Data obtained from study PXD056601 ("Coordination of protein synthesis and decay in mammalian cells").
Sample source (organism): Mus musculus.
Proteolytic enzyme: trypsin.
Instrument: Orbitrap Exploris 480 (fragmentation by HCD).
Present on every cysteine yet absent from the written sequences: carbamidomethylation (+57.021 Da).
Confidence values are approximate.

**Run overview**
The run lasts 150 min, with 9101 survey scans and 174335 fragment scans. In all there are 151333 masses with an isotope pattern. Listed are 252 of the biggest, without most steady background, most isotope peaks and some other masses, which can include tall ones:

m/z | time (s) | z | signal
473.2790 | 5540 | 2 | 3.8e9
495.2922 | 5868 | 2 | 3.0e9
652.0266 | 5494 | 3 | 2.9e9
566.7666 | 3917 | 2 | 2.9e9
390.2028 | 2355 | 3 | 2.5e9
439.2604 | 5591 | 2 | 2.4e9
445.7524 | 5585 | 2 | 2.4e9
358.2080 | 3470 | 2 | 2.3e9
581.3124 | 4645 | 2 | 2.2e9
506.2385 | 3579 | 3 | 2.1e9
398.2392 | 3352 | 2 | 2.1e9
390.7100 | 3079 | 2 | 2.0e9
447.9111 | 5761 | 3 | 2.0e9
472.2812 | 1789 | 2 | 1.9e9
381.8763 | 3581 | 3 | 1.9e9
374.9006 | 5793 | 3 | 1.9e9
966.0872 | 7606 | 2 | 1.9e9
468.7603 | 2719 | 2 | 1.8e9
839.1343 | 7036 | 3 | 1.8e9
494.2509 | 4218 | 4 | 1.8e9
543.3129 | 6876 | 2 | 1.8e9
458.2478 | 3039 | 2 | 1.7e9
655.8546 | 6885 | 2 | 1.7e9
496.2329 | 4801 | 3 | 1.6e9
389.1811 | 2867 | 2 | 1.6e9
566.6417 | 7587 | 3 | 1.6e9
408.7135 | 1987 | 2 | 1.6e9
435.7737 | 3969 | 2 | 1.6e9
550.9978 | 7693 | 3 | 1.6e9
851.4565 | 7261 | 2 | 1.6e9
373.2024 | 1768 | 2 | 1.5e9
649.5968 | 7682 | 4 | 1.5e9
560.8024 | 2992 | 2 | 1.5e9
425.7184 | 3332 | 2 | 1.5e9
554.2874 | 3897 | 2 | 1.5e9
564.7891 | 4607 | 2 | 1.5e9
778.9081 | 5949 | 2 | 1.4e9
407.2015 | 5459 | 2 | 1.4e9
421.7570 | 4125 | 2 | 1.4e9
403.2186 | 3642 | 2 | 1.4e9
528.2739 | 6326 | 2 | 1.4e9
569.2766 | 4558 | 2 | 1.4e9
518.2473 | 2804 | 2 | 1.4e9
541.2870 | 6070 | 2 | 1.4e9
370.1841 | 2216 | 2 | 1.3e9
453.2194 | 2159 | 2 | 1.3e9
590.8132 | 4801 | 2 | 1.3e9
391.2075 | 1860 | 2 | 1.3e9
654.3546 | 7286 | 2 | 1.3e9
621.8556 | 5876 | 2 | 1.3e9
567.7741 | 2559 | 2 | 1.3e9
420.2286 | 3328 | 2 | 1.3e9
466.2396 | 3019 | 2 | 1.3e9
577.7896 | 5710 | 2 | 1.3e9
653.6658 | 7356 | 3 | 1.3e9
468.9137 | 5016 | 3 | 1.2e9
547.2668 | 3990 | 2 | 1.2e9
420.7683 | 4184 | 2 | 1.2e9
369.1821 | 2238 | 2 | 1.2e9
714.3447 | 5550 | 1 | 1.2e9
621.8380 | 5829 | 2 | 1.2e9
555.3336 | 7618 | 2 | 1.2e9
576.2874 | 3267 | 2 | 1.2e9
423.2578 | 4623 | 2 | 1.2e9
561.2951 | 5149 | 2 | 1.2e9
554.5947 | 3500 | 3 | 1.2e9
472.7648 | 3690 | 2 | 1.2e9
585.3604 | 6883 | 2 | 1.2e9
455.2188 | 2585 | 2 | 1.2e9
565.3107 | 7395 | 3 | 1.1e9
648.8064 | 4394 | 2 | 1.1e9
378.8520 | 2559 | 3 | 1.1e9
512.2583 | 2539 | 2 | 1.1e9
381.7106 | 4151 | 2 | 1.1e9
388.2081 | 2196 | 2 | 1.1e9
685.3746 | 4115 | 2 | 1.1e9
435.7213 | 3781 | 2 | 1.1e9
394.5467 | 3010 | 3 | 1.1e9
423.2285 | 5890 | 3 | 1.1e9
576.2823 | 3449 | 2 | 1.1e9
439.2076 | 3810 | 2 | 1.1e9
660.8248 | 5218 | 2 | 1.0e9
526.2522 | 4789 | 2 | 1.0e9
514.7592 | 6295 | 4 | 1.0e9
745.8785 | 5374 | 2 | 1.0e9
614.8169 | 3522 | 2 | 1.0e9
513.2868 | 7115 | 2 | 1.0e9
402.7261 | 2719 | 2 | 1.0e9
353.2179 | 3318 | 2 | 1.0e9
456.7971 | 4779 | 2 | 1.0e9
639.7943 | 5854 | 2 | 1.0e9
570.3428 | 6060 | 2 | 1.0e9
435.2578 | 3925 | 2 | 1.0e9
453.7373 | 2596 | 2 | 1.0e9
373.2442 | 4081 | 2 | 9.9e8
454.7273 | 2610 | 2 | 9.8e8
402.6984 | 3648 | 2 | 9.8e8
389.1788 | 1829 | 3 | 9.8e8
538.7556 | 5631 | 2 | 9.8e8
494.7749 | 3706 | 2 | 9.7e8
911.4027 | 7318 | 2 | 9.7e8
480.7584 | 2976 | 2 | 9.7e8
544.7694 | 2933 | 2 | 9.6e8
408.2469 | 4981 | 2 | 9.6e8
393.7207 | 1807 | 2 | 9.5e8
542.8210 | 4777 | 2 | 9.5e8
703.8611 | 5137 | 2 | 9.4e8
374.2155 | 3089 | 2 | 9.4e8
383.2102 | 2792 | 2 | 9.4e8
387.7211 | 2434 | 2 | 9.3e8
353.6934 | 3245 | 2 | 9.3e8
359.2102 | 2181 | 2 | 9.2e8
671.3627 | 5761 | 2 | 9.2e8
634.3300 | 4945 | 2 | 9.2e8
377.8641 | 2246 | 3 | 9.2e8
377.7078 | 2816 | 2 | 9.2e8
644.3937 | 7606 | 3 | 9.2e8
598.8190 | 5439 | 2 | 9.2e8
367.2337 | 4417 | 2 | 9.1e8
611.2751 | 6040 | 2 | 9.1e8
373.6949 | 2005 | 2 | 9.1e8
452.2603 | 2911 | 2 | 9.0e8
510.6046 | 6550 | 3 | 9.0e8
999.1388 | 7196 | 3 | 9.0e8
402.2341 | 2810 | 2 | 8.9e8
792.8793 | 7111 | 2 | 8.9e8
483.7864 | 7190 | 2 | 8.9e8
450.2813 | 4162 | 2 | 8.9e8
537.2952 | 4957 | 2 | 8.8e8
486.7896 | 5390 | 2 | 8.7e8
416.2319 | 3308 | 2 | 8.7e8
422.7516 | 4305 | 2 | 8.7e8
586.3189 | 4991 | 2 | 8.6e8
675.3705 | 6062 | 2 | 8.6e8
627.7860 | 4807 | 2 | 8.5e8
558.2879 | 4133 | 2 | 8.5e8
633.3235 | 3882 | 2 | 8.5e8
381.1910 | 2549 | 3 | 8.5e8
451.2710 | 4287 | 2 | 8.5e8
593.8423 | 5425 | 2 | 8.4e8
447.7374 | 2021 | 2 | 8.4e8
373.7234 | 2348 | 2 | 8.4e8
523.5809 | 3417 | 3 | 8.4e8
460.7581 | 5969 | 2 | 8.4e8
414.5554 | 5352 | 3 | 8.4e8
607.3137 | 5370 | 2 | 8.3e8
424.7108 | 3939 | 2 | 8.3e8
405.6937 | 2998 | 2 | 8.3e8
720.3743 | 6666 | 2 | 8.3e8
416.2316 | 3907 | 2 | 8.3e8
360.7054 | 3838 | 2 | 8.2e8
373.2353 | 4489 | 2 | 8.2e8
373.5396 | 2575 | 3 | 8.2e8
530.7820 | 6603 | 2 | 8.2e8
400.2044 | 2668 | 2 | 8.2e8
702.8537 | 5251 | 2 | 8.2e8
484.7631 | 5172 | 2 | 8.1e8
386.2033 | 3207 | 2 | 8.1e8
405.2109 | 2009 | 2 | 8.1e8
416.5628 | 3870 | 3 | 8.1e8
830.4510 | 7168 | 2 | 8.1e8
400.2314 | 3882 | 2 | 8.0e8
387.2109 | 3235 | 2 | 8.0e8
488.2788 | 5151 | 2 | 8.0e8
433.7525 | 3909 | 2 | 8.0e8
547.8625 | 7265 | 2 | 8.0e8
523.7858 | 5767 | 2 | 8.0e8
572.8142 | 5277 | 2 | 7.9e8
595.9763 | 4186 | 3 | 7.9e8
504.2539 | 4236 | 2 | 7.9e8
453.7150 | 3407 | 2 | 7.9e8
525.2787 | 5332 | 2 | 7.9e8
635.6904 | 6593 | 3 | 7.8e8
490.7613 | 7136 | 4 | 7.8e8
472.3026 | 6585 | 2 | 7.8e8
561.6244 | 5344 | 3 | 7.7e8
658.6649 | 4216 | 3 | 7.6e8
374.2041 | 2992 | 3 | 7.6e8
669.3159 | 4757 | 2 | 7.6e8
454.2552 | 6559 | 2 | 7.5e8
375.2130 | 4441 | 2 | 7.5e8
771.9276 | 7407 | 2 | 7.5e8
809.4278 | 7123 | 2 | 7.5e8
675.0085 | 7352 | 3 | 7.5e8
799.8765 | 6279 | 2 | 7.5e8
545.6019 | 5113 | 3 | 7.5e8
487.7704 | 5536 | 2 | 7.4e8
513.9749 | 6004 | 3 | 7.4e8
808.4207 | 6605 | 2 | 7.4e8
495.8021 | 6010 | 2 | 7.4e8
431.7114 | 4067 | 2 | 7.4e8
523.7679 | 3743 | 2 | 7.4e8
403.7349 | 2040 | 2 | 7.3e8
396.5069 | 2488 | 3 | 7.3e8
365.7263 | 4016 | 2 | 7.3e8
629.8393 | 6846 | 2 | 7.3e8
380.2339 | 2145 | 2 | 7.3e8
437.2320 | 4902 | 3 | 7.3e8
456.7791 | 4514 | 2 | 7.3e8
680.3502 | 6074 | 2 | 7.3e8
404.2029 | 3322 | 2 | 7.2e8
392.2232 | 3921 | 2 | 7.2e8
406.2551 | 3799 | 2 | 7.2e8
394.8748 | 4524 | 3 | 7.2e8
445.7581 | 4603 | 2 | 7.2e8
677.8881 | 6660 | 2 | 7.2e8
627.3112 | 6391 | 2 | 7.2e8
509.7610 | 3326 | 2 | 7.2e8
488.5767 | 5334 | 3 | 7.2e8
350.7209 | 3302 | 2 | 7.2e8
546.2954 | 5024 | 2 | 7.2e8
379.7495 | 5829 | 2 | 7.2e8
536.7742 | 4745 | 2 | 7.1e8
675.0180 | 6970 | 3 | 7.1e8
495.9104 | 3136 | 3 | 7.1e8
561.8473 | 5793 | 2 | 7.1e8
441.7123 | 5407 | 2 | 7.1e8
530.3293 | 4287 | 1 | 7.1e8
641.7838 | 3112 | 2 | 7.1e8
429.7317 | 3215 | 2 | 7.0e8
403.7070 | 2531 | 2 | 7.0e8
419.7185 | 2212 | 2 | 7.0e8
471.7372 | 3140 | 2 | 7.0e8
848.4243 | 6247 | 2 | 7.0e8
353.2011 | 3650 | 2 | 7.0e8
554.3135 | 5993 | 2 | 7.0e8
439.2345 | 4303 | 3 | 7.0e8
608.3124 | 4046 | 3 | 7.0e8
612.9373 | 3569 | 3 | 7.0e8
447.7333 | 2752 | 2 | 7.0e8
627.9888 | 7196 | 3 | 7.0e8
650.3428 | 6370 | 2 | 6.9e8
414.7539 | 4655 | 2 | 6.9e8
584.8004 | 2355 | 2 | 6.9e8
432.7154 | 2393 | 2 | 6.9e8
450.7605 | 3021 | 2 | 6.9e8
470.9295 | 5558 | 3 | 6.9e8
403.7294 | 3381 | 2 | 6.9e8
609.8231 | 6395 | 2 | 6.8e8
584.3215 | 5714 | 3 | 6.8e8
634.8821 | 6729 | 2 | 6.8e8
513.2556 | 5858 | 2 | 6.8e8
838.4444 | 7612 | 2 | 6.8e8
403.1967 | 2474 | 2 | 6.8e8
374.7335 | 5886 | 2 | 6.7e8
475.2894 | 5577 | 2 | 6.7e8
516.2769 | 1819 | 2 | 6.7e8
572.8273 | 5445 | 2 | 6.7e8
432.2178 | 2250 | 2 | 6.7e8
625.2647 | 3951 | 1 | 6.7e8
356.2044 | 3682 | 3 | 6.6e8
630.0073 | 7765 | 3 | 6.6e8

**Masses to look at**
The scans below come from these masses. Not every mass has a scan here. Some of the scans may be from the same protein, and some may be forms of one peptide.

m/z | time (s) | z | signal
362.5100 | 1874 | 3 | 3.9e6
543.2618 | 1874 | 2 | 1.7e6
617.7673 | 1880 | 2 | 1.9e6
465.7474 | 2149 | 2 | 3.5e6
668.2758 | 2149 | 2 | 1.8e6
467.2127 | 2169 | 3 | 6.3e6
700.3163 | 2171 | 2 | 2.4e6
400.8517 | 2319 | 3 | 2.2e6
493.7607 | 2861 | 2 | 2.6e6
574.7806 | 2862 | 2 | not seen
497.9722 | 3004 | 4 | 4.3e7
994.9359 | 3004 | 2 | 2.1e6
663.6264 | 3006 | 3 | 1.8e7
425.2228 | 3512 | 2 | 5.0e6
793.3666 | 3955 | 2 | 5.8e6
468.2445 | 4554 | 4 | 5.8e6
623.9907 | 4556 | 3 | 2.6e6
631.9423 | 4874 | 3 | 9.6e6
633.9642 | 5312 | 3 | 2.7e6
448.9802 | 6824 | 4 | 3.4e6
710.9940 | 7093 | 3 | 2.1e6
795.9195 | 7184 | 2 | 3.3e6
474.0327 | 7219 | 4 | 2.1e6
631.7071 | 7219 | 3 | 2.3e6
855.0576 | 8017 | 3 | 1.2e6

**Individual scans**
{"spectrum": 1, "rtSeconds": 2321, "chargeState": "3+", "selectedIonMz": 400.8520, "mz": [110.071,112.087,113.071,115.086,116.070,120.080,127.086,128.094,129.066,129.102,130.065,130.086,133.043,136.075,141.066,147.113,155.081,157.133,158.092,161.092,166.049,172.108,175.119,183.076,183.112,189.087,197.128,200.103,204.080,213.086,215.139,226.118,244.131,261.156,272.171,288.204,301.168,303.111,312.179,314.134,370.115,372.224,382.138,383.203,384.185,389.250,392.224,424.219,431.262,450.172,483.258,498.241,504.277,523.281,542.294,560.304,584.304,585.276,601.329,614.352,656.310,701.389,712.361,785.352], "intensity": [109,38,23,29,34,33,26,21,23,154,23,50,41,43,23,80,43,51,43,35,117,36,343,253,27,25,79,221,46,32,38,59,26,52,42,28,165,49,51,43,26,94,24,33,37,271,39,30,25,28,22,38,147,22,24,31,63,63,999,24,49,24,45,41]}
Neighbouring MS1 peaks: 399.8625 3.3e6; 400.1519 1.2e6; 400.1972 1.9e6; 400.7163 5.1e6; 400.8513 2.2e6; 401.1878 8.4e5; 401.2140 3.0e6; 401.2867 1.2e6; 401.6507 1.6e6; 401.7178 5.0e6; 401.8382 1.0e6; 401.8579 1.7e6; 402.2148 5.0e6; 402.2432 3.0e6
Fragment matches: 110.071 [immonium H]; 112.087 [immonium R-17]; 133.043 [a1]; 158.092 [y1-17]; 175.119 [y1]; 204.080 [a2]; 303.111 [b3]; 312.179 [y2]; 498.241 [y4]; 585.276 [y5]; 656.310 [y6]; 785.352 [y7]
Possible sequences:
* CAALEASGEHR (very high, 99%)
From: Endosialin (Cd248, Q91V98)

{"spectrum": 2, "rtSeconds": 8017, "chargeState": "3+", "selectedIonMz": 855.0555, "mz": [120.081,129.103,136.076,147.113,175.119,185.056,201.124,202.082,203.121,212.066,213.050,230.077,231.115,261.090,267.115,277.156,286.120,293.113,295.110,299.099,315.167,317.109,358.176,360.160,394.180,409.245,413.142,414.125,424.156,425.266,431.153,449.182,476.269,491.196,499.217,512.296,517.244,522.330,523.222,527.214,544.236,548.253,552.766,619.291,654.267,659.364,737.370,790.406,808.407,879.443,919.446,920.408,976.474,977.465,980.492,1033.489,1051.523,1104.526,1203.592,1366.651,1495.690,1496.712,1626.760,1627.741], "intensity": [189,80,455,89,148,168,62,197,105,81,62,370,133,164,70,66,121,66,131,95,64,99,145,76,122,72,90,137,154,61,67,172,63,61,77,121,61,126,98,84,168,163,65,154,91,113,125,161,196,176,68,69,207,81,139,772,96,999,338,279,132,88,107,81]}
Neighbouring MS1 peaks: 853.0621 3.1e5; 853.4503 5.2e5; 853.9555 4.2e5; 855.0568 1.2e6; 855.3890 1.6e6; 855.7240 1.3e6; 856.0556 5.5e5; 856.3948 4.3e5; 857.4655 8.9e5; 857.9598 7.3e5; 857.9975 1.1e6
Fragment matches: 120.081 [immonium F]; 136.076 [immonium Y]; 175.119 [y1]; 202.082 [a2]; 203.121 [int(MV-28)]; 212.066 [b2-18]; 213.050 [b2-17]; 230.077 [b2]; 231.115 [int(MV)]; 261.090 [int(ME)]; 267.115 [int(YM-28)]; 277.156 [int(LY)]; 293.113 [int(EY)]; 295.110 [int(YM)]; 299.099 [b3-18]; 315.167 [int(SNL)]; 317.109 [b3]; 360.160 [int(VME)]; 394.180 [int(YMV)]; 413.142 [b4-18]; 414.125 [b4-17]; 424.156 [int(MEY)]; 425.266 [y3]; 431.153 [b4]; 491.196 [int(MVME)]; 512.296 [y4]; 517.244 [y9^2]; 523.222 [int(VMEY)]; 527.214 [b5-17]; 544.236 [b5]; 552.766 [y10^2]; 659.364 [y5]; 790.406 [y6]; 919.446 [y7]; 920.408 [y16-17^2]; 976.474 [y8]; 1033.489 [y9]; 1104.526 [y10]; 1203.592 [y11]; 1366.651 [y12]; 1495.690 [y13]; 1626.760 [y14]
Possible sequences:
* DNSNLYMVMEYVAGGEMFSHLR (very high, 99%)
From: cAMP-dependent protein kinase catalytic subunit alpha (Prkaca, P05132)

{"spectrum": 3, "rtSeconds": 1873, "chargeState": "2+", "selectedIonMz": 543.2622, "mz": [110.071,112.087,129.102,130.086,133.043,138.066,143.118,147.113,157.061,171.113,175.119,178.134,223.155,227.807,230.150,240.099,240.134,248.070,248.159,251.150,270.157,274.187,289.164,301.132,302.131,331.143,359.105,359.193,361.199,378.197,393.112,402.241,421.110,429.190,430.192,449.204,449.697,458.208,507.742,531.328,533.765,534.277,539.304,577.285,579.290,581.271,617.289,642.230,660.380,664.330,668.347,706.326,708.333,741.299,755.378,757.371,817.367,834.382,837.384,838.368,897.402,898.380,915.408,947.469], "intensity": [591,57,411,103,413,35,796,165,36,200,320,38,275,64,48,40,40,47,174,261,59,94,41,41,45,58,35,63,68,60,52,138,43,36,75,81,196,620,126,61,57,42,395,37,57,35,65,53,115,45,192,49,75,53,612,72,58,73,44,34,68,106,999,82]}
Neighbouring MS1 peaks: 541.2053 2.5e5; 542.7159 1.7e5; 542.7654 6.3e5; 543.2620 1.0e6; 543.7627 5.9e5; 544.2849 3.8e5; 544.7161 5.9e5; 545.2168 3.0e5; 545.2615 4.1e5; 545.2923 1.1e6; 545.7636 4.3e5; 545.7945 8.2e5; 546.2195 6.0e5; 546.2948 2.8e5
Fragment matches: 110.071 [immonium H]; 112.087 [immonium R-17]; 133.043 [immonium C(cam)]; 143.118 [a2]; 171.113 [b2]; 175.119 [y1]; 248.070 [int(CS)]; 270.157 [y4^2]; 274.187 [y2]; 331.143 [b3]; 378.197 [y6^2]; 402.241 [y3]; 449.204 [y7-18^2]; 449.697 [y7-17^2]; 458.208 [y7^2]; 507.742 [y8^2]; 539.304 [y4]; 668.347 [y5]; 755.378 [y6]; 897.402 [y7-18]; 898.380 [y7-17]; 915.408 [y7]
Possible sequences:
* AVCSEHQVR (very high, 99%)
From: Thioredoxin domain-containing protein 5 (Txndc5, Q91W90)

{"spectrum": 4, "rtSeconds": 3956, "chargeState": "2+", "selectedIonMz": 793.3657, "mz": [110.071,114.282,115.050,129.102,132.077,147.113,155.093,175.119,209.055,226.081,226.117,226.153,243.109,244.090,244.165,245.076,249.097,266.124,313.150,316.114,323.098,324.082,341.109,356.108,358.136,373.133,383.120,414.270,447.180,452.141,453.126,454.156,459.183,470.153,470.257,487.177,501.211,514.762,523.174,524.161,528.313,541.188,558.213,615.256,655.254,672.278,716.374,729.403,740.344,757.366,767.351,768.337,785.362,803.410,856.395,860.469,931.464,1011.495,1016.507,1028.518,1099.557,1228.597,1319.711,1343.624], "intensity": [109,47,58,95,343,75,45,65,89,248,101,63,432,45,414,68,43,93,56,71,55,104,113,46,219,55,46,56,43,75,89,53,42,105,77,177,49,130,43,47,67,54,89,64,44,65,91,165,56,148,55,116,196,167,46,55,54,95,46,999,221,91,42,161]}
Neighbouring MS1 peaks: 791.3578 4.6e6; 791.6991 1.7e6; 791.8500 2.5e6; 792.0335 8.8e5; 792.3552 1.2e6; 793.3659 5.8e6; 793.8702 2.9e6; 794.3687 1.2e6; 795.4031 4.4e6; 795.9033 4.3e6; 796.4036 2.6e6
Fragment matches: 129.102 [y1-18]; 147.113 [y1]; 226.081 [b2-17]; 226.117 [int(PQ)]; 226.153 [y2-18]; 243.109 [b2]; 244.165 [y2]; 245.076 [int(DE)]; 313.150 [int(PQS)]; 316.114 [int(DEA)]; 341.109 [b3-17]; 358.136 [b3]; 373.133 [int(QDE)]; 414.270 [y4]; 459.183 [a4]; 470.153 [b4-17]; 487.177 [b4]; 501.211 [int(PQSGM)]; 514.762 [y10^2]; 528.313 [y5]; 541.188 [b5-17]; 558.213 [b5]; 615.256 [int(PQSGMN)]; 716.374 [y7]; 803.410 [y8]; 931.464 [y9]; 1011.495 [y10-17]; 1028.518 [y10]; 1099.557 [y11]; 1228.597 [y12]; 1343.624 [y13]
Possible sequences:
* NQDEAPQSGMNGLPK (very high, 99%)
From: Sarcoplasmic/endoplasmic reticulum calcium ATPase regulator ARLN (Arln, Q99M08)

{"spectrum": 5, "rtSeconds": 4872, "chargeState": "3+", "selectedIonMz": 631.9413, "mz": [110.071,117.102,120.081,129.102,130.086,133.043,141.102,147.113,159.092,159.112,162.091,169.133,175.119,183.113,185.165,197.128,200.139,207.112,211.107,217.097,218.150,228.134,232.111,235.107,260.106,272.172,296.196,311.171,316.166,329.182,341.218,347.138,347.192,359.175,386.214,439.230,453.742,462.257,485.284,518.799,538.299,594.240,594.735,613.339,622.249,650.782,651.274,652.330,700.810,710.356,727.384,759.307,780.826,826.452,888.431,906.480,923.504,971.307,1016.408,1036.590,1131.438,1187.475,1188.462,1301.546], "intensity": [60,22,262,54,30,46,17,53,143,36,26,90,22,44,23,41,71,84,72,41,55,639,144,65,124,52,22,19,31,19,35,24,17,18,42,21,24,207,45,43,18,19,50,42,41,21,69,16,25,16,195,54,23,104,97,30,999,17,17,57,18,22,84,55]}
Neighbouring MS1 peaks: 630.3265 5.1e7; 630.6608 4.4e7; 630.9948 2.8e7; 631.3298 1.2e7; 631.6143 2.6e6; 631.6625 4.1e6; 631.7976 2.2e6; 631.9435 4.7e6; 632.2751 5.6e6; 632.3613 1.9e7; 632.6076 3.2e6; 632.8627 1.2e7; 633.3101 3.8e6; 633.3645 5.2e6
Fragment matches: 110.071 [immonium H]; 120.081 [immonium F]; 129.102 [y1-18]; 130.086 [y1-17]; 133.043 [immonium C(cam)]; 147.113 [y1]; 200.139 [y2-18]; 207.112 [a2]; 217.097 [b2-18]; 218.150 [y2]; 235.107 [b2]; 316.166 [b3-18]; 329.182 [y3-18]; 347.138 [int(SVC)]; 347.192 [y3]; 359.175 [int(VCV)]; 594.735 [y10^2]; 622.249 [y5]; 651.274 [y11^2]; 700.810 [y12^2]; 759.307 [y6]; 780.826 [y13^2]; 1016.408 [y8]; 1131.438 [y9]; 1188.462 [y10]; 1301.546 [y11]
Possible sequences:
* FSVCVLGDQ(+0.98)QHCDEAK (low, 60%)
* FSVCVLGDQQ(+0.98)HCDEAK (very low, 35%)
Same sequence; the site is what is uncertain.
From: a variant or close relative of Large ribosomal subunit protein uL1 (Rpl10a, P53026)

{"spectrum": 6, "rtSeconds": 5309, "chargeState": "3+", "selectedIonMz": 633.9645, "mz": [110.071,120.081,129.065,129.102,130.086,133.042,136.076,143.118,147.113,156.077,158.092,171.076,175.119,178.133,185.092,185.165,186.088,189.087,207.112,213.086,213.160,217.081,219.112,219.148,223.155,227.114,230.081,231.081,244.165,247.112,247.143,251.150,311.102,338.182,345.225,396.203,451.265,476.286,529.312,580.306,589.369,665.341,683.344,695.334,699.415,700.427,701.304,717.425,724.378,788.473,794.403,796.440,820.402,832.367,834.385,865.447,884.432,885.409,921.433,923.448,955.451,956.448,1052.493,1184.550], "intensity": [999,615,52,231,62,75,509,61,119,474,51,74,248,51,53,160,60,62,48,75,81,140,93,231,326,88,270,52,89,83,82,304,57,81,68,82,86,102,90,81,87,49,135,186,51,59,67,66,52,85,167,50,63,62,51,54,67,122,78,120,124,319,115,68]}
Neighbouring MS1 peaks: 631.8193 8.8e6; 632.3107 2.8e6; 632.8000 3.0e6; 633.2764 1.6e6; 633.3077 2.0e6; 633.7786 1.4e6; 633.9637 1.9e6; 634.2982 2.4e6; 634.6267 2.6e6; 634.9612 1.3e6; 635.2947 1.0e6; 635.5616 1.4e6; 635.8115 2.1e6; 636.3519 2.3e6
Fragment matches: 110.071 [immonium H]; 120.081 [immonium F]; 136.076 [immonium Y]; 156.077 [y1]; 223.155 [a2]; 227.114 [y2]; 251.150 [b2]; 396.203 [b3-18]; 665.341 [y7-18]; 683.344 [y7]; 820.402 [y8]; 832.367 [b7]
Possible sequences:
* HLYTADMFTHGIQSAAH (moderate, 80%)
From: Thioredoxin domain-containing protein 5 (Txndc5, Q91W90), if the peptide is right

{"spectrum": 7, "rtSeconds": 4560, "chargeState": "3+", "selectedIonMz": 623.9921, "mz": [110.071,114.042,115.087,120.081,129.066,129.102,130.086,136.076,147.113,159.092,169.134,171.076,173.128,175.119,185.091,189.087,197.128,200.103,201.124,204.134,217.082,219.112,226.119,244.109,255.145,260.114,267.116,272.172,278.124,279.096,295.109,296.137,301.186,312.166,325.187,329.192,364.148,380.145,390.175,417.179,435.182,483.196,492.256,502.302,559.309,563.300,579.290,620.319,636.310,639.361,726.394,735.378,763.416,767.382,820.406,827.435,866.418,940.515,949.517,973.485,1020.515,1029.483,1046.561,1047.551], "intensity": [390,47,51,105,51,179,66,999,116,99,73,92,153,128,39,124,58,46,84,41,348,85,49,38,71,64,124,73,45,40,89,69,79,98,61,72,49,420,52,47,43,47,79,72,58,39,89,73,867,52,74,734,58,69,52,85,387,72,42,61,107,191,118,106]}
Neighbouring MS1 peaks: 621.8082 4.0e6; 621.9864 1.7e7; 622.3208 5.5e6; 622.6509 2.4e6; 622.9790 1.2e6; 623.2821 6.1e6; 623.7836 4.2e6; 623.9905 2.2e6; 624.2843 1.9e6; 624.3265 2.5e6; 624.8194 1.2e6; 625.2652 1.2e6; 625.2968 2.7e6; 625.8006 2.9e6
Fragment matches: 110.071 [immonium H]; 120.081 [immonium F]; 129.102 [y1-18]; 130.086 [y1-17]; 136.076 [immonium Y]; 147.113 [y1]; 278.124 [b3-18]; 296.137 [b3]; 325.187 [int(PVQ)]; 492.256 [b5]; 502.302 [y5]; 620.319 [b6]; 639.361 [y6]; 726.394 [y7]; 767.382 [b7]; 827.435 [y8]; 940.515 [y9]
Possible sequences:
* ASHPVQFYLTSHGGQLK (very high, 99%)
From: tRNA methyltransferase 10 homolog A (Trmt10a, Q8C1Z8)
Looks chimeric with: TDYMVGSYGPR [z=2] - 175.119 [y1]; 217.082 [b2]; 272.172 [y2]; 329.192 [y3]; 380.145 [b3]; 579.290 [y5]; 636.310 [y6]; 735.378 [y7]; 866.418 [y8]; 1029.483 [y9]

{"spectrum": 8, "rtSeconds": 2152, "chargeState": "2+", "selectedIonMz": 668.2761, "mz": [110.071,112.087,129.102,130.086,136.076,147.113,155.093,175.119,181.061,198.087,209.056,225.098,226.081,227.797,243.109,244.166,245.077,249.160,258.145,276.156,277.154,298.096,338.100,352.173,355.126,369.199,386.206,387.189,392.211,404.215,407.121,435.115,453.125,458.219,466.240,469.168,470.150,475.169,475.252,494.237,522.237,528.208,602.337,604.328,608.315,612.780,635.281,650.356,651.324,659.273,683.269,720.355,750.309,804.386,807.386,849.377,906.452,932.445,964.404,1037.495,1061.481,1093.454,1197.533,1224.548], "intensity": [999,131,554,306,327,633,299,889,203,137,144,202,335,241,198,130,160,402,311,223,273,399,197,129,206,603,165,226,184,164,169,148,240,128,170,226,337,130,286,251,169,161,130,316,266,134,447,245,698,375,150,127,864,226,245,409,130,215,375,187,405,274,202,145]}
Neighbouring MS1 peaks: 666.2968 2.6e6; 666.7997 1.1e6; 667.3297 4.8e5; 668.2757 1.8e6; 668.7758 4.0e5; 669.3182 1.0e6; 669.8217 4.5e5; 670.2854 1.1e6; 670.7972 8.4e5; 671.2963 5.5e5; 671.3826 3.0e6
Fragment matches: 129.102 [y1-18]; 130.086 [y1-17]; 147.113 [y1]; 225.098 [b2-18]; 226.081 [b2-17]; 243.109 [b2]; 258.145 [y2-18]; 276.156 [y2]; 355.126 [b3-17]; 386.206 [y3-18]; 387.189 [y3-17]; 404.215 [y3]; 469.168 [b4-18]; 470.150 [b4-17]; 475.252 [y4]; 635.281 [y5]; 659.273 [prec-18^2]; 683.269 [b6-18]; 750.309 [y6]; 849.377 [y7]; 964.404 [y8]; 1093.454 [y9]
Possible sequences:
* QNEDVDCAQEK (very high, 99%)
From: CCR4-NOT transcription complex subunit 8 (Cnot8, Q9D8X5)

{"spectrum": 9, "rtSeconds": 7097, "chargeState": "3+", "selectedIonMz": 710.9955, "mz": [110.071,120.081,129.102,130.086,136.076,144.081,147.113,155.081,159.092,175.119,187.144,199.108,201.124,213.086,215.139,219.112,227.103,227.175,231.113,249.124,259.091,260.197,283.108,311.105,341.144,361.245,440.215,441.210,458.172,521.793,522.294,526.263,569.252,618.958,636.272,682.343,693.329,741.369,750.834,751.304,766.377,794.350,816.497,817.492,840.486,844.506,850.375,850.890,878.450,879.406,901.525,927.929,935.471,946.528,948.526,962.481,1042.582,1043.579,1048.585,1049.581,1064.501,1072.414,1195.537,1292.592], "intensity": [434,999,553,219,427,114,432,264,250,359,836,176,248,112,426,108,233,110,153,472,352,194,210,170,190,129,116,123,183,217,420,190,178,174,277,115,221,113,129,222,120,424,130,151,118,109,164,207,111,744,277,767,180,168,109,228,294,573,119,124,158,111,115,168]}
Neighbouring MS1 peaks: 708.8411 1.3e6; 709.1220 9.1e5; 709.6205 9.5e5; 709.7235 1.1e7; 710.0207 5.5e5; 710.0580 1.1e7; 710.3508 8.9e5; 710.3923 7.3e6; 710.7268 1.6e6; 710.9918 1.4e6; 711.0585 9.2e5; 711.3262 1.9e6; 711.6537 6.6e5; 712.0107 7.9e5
Fragment matches: 120.081 [immonium F]; 175.119 [y1]; 249.124 [a2]; 526.263 [b5-18]; 618.958 [y17^3]; 636.272 [y5]; 693.329 [y12^2]; 750.834 [y13^2]; 751.304 [y6]; 794.350 [y14^2]; 850.375 [y7]; 850.890 [y15^2]; 879.406 [y16^2]; 927.929 [y17^2]
Possible sequences:
* EFPGLSDVTIAEVDCTAER + a sodium ion in place of a proton (+21.982 Da) (site open) (high, 90%)
From: Thioredoxin domain-containing protein 5 (Txndc5, Q91W90)

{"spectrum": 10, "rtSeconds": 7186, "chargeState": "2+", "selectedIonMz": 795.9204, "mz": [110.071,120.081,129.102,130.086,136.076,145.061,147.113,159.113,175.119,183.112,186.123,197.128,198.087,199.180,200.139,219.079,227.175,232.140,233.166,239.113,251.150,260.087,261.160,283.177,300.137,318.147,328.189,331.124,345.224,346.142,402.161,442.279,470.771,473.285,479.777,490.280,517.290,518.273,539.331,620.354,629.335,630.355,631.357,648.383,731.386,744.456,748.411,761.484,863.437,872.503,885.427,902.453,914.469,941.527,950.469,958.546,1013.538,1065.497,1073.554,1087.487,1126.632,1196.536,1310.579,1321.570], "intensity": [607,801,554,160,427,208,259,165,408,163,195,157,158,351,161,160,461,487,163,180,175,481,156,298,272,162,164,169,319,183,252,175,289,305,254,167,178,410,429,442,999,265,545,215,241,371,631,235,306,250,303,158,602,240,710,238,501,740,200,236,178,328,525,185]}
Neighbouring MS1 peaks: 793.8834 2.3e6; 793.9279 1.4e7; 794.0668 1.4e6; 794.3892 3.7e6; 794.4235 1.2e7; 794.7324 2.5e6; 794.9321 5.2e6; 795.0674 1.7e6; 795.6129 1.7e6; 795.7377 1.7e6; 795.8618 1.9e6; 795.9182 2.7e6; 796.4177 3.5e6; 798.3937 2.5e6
Fragment matches: 120.081 [immonium F]; 175.119 [y1]; 219.079 [b2]; 232.140 [y2]; 300.137 [b3-18]; 318.147 [b3]; 629.335 [y7]; 914.469 [y10]; 1013.538 [y11]
Possible sequences:
* MSVFIVGIDPTGAAGR (very high, 99%)
From: Multiple PDZ domain protein (Mpdz, Q8VBX6)
Looks chimeric with: QGVLHLLQSVNMDSDQFQLGR [z=3] - 345.224 [y3]; 473.285 [y4]; 620.354 [y5]; 648.383 [b6]; 748.411 [y6]; 863.437 [y7]; 950.469 [y8]; 1065.497 [y9]; 1196.536 [y10]; 1310.579 [y11]

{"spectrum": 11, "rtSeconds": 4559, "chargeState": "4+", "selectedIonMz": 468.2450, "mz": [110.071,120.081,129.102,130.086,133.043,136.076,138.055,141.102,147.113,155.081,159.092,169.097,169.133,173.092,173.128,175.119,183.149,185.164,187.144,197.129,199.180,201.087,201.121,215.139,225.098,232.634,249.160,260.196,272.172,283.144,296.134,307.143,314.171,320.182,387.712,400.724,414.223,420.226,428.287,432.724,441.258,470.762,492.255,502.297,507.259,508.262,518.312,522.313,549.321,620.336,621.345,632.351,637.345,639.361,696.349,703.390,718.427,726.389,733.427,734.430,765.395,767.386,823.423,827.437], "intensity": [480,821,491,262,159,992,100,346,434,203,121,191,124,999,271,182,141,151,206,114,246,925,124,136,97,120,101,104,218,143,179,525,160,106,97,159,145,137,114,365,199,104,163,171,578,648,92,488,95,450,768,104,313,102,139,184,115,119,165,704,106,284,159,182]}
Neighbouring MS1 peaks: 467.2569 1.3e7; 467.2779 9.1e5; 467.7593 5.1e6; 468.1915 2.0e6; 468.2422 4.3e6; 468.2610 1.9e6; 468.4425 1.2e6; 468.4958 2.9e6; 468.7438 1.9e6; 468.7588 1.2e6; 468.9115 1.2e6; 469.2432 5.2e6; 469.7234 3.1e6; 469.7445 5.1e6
The same neutral mass as scan 7, at another charge and at about the same time. The peaks in common include scan 7's b3, b5, b7, y1, y5, y6, y7 and y8.
Fragment matches: 110.071 [immonium H]; 120.081 [immonium F]; 129.102 [y1-18]; 130.086 [y1-17]; 136.076 [immonium Y]; 147.113 [y1]; 260.196 [y2]; 296.134 [b3]; 320.182 [y6^2]; 414.223 [y8^2]; 470.762 [y9^2]; 492.255 [b5]; 502.297 [y5]; 639.361 [y6]; 726.389 [y7]; 767.386 [b7]; 827.437 [y8]
Possible sequences:
* ASHPVQFYLTSHGGQLK (very high, 99%)
From: tRNA methyltransferase 10 homolog A (Trmt10a, Q8C1Z8)
Looks chimeric with: AEIISLCK [z=2] - 201.087 [b2]; 307.143 [y2]; 314.171 [b3]; 420.226 [y3]; 507.259 [y4]; 733.427 [y6]

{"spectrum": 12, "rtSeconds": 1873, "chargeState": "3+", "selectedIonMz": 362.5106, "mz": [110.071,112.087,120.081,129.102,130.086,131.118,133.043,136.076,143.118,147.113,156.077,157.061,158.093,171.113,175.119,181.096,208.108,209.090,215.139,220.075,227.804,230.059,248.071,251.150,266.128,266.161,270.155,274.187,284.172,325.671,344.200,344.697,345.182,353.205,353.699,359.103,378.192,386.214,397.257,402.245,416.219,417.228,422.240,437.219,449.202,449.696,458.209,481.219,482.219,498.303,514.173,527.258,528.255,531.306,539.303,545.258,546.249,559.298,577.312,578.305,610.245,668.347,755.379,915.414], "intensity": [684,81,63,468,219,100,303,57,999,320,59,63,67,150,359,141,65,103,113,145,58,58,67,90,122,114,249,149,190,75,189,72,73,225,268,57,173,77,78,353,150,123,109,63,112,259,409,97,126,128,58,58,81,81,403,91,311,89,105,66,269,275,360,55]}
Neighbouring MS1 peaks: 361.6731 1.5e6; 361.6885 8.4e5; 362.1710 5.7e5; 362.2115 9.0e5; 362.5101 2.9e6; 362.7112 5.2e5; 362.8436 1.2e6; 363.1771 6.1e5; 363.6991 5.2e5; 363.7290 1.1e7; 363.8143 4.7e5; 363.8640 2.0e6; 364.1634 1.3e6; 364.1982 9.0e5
The same neutral mass as scan 3, in a different charge state and at about the same time. Recurring here: that scan's y3, y4, y4^2, y5, y6, y6^2, y7 and y7^2.
Fragment matches: 110.071 [immonium H]; 112.087 [immonium R-17]; 133.043 [immonium C(cam)]; 143.118 [a2]; 158.093 [y1-17]; 171.113 [b2]; 175.119 [y1]; 220.075 [int(CS-28)]; 230.059 [int(CS-18)]; 248.071 [int(CS)]; 270.155 [y4^2]; 274.187 [y2]; 325.671 [y5-18^2]; 378.192 [y6^2]; 402.245 [y3]; 449.202 [y7-18^2]; 449.696 [y7-17^2]; 458.209 [y7^2]; 514.173 [int(CSEH)]; 539.303 [y4]; 668.347 [y5]; 755.379 [y6]; 915.414 [y7]
Possible sequences:
* AVCSEHQVR (very high, 99%)
From: Thioredoxin domain-containing protein 5 (Txndc5, Q91W90)

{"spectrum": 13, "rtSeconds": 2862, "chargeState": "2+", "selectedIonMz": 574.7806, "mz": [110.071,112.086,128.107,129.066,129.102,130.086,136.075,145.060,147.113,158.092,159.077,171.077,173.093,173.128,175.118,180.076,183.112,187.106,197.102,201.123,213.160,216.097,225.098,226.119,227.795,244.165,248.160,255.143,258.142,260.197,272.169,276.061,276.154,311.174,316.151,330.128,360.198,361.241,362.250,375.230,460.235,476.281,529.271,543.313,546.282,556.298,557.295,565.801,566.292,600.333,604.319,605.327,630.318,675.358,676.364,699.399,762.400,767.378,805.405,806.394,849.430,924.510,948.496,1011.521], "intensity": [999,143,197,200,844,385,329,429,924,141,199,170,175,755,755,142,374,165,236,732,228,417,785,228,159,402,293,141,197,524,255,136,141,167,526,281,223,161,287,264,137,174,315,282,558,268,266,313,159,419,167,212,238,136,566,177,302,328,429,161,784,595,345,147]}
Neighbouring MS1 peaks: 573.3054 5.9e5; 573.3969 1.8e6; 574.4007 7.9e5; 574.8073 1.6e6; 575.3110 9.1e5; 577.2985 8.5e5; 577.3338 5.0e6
Fragment matches: 112.086 [immonium R-17]; 129.066 [b2]; 158.092 [y1-17]; 175.118 [y1]; 216.097 [b3]; 476.281 [y4]; 605.327 [y5]; 676.364 [y6]; 805.405 [y7]
Possible sequences:
* GASQEAELTSR (high, 90%)
From: Multiple PDZ domain protein (Mpdz, Q8VBX6)

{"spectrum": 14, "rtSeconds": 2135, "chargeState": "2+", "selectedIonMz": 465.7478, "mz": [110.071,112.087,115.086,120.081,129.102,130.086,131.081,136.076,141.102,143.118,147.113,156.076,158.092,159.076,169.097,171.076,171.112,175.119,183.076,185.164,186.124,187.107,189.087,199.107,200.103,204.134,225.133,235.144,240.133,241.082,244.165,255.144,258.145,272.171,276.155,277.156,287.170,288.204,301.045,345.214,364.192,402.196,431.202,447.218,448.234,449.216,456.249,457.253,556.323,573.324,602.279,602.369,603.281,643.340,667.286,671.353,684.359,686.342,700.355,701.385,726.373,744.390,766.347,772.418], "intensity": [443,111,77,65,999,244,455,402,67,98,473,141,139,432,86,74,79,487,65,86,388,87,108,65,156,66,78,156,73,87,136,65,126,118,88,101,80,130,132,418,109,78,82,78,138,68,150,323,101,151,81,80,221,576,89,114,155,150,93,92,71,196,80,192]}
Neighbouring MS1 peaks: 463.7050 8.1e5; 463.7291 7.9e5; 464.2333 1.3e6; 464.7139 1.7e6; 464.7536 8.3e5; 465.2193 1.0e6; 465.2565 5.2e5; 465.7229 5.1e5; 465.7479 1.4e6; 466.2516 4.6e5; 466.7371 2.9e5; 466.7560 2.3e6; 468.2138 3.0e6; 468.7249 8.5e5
Fragment matches: 129.102 [y1-18]; 130.086 [y1-17]; 131.081 [a2]; 147.113 [y1]; 159.076 [b2]; 287.170 [y5^2]; 345.214 [y3]; 456.249 [y4-18]; 573.324 [y5]; 684.359 [y6-17]; 701.385 [y6]; 772.418 [y7]
Possible sequences:
* SAAQVEPTK (very high, 99%)
From: Ras GTPase-activating protein-binding protein 1 (G3bp1, Q571F9)

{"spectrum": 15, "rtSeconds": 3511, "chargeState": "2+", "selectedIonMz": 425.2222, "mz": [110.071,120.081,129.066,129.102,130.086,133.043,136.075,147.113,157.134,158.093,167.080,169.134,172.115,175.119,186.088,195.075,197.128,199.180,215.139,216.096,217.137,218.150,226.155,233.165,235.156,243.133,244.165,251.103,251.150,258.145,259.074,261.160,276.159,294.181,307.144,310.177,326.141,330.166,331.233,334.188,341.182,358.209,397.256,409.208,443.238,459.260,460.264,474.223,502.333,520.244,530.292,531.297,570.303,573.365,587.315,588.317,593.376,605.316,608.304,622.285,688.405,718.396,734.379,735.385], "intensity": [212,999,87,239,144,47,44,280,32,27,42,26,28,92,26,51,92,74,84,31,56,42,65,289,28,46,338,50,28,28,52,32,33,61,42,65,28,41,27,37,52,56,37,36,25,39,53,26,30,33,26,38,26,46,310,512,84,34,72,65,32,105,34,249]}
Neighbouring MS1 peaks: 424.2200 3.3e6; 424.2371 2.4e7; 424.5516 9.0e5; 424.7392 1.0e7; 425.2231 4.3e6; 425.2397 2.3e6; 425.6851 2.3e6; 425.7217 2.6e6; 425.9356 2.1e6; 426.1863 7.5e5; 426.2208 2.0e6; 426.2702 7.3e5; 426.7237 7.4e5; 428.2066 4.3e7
Fragment matches: 129.102 [y1-18]; 130.086 [y1-17]; 147.113 [y1]; 217.137 [a2]; 330.166 [int(TID)]; 570.303 [b5-18]; 587.315 [y5-18]; 588.317 [b5]; 605.316 [y5]; 718.396 [y6]
Possible sequences:
* MLETIDK (moderate, 80%)
From: Multiple PDZ domain protein (Mpdz, Q8VBX6), if the peptide is right

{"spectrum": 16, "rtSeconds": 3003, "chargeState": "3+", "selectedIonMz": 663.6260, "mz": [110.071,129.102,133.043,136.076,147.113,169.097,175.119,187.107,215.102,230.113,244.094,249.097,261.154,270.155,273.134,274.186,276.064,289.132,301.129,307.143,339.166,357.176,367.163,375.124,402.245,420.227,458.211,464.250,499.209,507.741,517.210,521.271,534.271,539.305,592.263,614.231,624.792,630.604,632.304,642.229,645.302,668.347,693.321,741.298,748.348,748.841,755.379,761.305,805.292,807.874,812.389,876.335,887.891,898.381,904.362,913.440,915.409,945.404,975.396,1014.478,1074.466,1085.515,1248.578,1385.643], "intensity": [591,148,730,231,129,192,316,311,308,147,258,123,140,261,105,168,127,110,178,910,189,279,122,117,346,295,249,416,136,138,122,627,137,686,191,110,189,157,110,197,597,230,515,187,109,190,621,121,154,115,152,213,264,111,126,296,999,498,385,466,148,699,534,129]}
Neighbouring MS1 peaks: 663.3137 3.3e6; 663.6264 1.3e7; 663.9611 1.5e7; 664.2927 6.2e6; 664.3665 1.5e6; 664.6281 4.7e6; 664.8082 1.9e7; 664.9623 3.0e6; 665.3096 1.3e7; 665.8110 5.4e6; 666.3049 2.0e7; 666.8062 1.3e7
Compared with scan 12, the neutral mass is about 903.35 Da heavier. Recurring here: scan 12's y2, y3, y4, y4^2, y5, y6, y7 and y7^2. Moved by the same mass: scan 12's b2 to 1074.466 (b9 here).
Fragment matches: 110.071 [immonium H]; 133.043 [immonium C(cam)]; 136.076 [immonium Y]; 175.119 [y1]; 187.107 [a2]; 215.102 [b2]; 230.113 [int(TQ)]; 270.155 [y4^2]; 273.134 [int(HY-28)]; 274.186 [y2]; 276.064 [int(DC)]; 301.129 [int(HY)]; 402.245 [y3]; 458.211 [y7^2]; 507.741 [y8^2]; 539.305 [y4]; 592.263 [y14^3]; 624.792 [y10^2]; 630.604 [y15^3]; 668.347 [y5]; 693.321 [y11^2]; 741.298 [b6]; 748.348 [y12-18^2]; 748.841 [y12-17^2]; 755.379 [y6]; 807.874 [y13^2]; 887.891 [y14^2]; 898.381 [y7-17]; 904.362 [b7]; 915.409 [y7]; 945.404 [y15^2]; 975.396 [b8]; 1014.478 [y8]; 1074.466 [b9]; 1085.515 [y9]; 1248.578 [y10]; 1385.643 [y11]
Possible sequences:
* VDCTQHYAVCSEHQVR (very high, 99%)
From: Thioredoxin domain-containing protein 5 (Txndc5, Q91W90)

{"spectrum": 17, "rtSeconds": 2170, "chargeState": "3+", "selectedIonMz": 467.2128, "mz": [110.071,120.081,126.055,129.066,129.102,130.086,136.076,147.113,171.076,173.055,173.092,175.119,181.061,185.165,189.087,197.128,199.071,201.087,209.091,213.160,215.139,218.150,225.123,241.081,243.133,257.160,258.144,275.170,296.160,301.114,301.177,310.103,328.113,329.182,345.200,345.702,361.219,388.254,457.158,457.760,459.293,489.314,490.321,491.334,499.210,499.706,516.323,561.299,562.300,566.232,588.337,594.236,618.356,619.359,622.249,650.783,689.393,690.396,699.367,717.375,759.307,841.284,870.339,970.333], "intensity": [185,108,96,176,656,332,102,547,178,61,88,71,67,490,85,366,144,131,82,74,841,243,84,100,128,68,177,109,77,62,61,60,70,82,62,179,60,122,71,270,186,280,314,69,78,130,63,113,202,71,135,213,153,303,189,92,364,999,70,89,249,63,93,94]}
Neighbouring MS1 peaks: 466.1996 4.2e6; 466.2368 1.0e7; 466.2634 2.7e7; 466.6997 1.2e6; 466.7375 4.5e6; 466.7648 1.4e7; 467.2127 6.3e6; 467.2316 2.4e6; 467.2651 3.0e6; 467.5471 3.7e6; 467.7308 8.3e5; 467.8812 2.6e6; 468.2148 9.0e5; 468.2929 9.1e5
Fragment matches: 110.071 [immonium H]; 129.102 [y1-18]; 130.086 [y1-17]; 147.113 [y1]; 185.165 [a2]; 213.160 [b2]; 218.150 [y2]; 301.114 [int(GDQ)]; 329.182 [y3-18]; 499.210 [y8-18^2]; 499.706 [y8-17^2]; 594.236 [y10^2]; 622.249 [y5]; 650.783 [y11^2]; 759.307 [y6]; 870.339 [y7-17]
Possible sequences:
* VLGDQQHCDEAK (very high, 99%)
From: a variant or close relative of Large ribosomal subunit protein uL1 (Rpl10a, P53026)

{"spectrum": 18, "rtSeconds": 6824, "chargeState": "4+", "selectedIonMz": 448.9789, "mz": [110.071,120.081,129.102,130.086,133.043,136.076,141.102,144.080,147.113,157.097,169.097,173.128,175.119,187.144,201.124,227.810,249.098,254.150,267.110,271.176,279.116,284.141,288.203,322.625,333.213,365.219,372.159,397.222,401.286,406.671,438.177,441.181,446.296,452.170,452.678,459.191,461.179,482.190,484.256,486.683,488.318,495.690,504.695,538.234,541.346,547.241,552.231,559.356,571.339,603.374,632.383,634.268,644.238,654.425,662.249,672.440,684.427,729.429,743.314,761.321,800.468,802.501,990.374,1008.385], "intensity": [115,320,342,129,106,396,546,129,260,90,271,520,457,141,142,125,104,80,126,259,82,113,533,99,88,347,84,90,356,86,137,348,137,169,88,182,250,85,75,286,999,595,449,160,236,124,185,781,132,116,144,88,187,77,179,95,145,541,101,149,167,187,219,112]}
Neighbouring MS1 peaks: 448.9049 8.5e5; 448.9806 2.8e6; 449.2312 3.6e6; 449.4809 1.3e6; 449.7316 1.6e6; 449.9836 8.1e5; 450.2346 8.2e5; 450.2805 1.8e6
Fragment matches: 110.071 [immonium H]; 133.043 [immonium C(cam)]; 173.128 [int(SI-28)]; 175.119 [y1]; 201.124 [int(SI)]; 249.098 [b2-18]; 267.110 [b2]; 271.176 [y2-17]; 288.203 [y2]; 322.625 [b5-18^2]; 372.159 [b6-18^2]; 401.286 [y3]; 452.170 [b7-18^2]; 461.179 [b7^2]; 488.318 [y4]; 495.690 [b8-18^2]; 504.695 [b8^2]; 541.346 [y5-18]; 552.231 [b9-18^2]; 559.356 [y5]; 644.238 [b5-18]; 654.425 [y6-18]; 662.249 [b5]; 672.440 [y6]; 743.314 [b6-18]; 761.321 [b6]; 990.374 [b8-18]; 1008.385 [b8]
Possible sequences:
* EHEEHVCSILASLLR (very high, 99%)
From: Beta-catenin-like protein 1 (Ctnnbl1, Q9CWL8)

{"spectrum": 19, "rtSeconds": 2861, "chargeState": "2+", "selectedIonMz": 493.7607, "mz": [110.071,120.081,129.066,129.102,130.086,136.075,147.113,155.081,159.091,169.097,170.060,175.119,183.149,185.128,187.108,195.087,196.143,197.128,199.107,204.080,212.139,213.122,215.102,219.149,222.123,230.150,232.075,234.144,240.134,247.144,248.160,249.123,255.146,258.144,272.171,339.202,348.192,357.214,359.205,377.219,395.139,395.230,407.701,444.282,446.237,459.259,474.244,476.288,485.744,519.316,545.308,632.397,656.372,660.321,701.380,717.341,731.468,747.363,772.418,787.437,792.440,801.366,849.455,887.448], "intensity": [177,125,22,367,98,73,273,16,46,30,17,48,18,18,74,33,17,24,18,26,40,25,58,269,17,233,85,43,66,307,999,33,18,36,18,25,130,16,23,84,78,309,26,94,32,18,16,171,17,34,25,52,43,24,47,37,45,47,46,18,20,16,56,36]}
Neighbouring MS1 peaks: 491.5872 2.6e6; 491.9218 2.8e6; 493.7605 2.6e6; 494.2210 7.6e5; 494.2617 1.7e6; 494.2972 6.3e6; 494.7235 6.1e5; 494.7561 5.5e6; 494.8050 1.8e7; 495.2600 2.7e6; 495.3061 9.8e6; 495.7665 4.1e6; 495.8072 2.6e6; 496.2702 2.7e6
Fragment matches: 129.102 [y1-18]; 130.086 [y1-17]; 147.113 [y1]; 187.108 [a2]; 215.102 [b2]; 234.144 [y2]; 258.144 [a3]; 444.282 [y4]; 701.380 [y7]; 772.418 [y8]; 887.448 [y9]
Possible sequences:
* VDAGAEPISK (very high, 99%)
From: tRNA methyltransferase 10 homolog A (Trmt10a, Q8C1Z8)

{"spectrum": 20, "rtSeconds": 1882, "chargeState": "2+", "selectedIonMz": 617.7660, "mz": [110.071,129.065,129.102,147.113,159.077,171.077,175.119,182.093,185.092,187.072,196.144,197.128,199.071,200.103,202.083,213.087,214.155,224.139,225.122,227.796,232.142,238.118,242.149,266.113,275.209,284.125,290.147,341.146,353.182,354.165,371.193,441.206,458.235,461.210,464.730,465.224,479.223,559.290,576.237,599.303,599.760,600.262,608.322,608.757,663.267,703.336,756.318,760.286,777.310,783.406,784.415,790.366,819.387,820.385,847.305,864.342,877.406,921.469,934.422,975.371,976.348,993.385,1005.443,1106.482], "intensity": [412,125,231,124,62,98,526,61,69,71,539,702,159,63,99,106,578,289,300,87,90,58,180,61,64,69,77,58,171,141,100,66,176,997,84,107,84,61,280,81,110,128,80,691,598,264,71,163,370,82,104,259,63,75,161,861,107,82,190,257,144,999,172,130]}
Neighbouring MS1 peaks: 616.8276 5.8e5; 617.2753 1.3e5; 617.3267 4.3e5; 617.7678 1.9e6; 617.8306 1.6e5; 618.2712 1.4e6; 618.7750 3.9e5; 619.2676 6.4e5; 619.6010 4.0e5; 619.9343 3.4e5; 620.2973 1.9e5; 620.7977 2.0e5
Fragment matches: 175.119 [y1]; 202.083 [int(SN)]; 214.155 [a2]; 224.139 [b2-18]; 225.122 [b2-17]; 242.149 [b2]; 290.147 [y2]; 353.182 [b3-18]; 354.165 [b3-17]; 371.193 [b3]; 461.210 [y4]; 576.237 [y5]; 608.757 [prec-18^2]; 663.267 [y6]; 756.318 [b7-18]; 760.286 [y7-17]; 777.310 [y7]; 864.342 [y8]; 975.371 [y9-18]; 993.385 [y9]
Possible sequences:
* QLESNSDGNDR (very high, 99%)
From: tRNA methyltransferase 10 homolog A (Trmt10a, Q8C1Z8)

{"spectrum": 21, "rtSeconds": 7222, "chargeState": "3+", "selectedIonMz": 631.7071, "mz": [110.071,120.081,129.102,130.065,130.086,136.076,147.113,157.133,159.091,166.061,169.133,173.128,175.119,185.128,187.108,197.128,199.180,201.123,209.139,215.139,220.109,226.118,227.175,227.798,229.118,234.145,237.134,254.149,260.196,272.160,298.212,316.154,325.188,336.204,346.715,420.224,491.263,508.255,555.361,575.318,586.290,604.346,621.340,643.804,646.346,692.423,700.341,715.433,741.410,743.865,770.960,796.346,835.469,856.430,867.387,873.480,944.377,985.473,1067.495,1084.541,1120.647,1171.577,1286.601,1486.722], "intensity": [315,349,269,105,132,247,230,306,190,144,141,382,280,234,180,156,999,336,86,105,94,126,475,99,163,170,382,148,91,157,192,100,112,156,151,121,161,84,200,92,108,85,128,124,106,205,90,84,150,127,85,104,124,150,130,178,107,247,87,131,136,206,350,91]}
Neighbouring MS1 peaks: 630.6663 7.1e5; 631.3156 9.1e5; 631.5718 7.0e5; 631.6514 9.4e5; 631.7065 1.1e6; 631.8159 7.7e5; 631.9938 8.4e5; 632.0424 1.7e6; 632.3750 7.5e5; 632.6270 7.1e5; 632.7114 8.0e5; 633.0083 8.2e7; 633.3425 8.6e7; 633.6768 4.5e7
Fragment matches: 110.071 [immonium H]; 175.119 [y1]; 209.139 [a2]; 237.134 [b2]; 272.160 [b5-18^2]; 336.204 [b3]; 346.715 [y6^2]; 555.361 [y5]; 692.423 [y6]; 715.433 [y13^2]; 770.960 [y14-17^2]; 1120.647 [y10]
Possible sequences:
* VHVQPVITDLVHGLLPR (high, 90%)
From: Methyltransferase HEMK2 (Hemk2, Q6SKR2)

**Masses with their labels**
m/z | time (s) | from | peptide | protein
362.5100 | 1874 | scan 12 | AVCSEHQVR | Txndc5
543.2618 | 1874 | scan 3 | AVCSEHQVR | Txndc5
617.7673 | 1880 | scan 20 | QLESNSDGNDR | Trmt10a
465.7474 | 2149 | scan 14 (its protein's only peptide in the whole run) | SAAQVEPTK | G3bp1 (rests on one peptide)
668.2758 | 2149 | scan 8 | QNEDVDCAQEK | Cnot8
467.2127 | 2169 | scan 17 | VLGDQQHCDEAK | a variant or close relative of Rpl10a
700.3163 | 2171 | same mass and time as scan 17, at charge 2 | VLGDQQHCDEAK | a variant or close relative of Rpl10a
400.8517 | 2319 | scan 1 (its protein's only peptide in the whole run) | CAALEASGEHR | Cd248 (rests on one peptide)
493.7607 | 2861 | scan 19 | VDAGAEPISK | Trmt10a
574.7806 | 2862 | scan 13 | GASQEAELTSR | Mpdz
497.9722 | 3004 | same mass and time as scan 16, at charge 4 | VDCTQHYAVCSEHQVR | Txndc5
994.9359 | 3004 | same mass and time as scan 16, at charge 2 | VDCTQHYAVCSEHQVR | Txndc5
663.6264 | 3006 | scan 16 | VDCTQHYAVCSEHQVR | Txndc5
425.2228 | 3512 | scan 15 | MLETIDK (uncertain) | Mpdz, if the peptide is right
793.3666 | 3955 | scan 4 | NQDEAPQSGMNGLPK | Arln
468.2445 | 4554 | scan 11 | ASHPVQFYLTSHGGQLK | Trmt10a
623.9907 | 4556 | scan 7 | ASHPVQFYLTSHGGQLK | Trmt10a
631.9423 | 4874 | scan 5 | FSVCVLGDQ(+0.98)QHCDEAK (site uncertain) | a variant or close relative of Rpl10a
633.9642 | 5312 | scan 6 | HLYTADMFTHGIQSAAH (uncertain) | Txndc5, if the peptide is right
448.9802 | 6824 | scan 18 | EHEEHVCSILASLLR | Ctnnbl1
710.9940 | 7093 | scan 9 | EFPGLSDVTIAEVDCTAER + a sodium ion in place of a proton (+21.982 Da) (site open) | Txndc5
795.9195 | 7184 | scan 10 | MSVFIVGIDPTGAAGR | Mpdz
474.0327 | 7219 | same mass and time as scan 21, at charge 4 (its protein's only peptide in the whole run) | VHVQPVITDLVHGLLPR | Hemk2 (rests on one peptide)
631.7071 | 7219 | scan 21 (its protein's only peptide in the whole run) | VHVQPVITDLVHGLLPR | Hemk2 (rests on one peptide)
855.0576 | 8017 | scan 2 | DNSNLYMVMEYVAGGEMFSHLR | Prkaca

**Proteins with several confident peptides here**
- Scans 3, 9, 12 and 16: 3 peptides of Thioredoxin domain-containing protein 5 (Txndc5, Q91W90). These scans cover residues 231-246 and 352-370 of its 417 residues. Scan 6 may belong here too.
- Scans 5 and 17: 2 peptides of Large ribosomal subunit protein uL1 (Rpl10a, P53026) or of its close relatives.
- Scans 7, 11, 19 and 20: 3 peptides of tRNA methyltransferase 10 homolog A (Trmt10a, Q8C1Z8). These scans cover residues 33-42, 78-88 and 134-150 of its 328 residues.
- Scans 10 and 13: 2 peptides of Multiple PDZ domain protein (Mpdz, Q8VBX6). These scans cover residues 464-474 and 1361-1376 of its 2055 residues. Scan 15 may belong here too.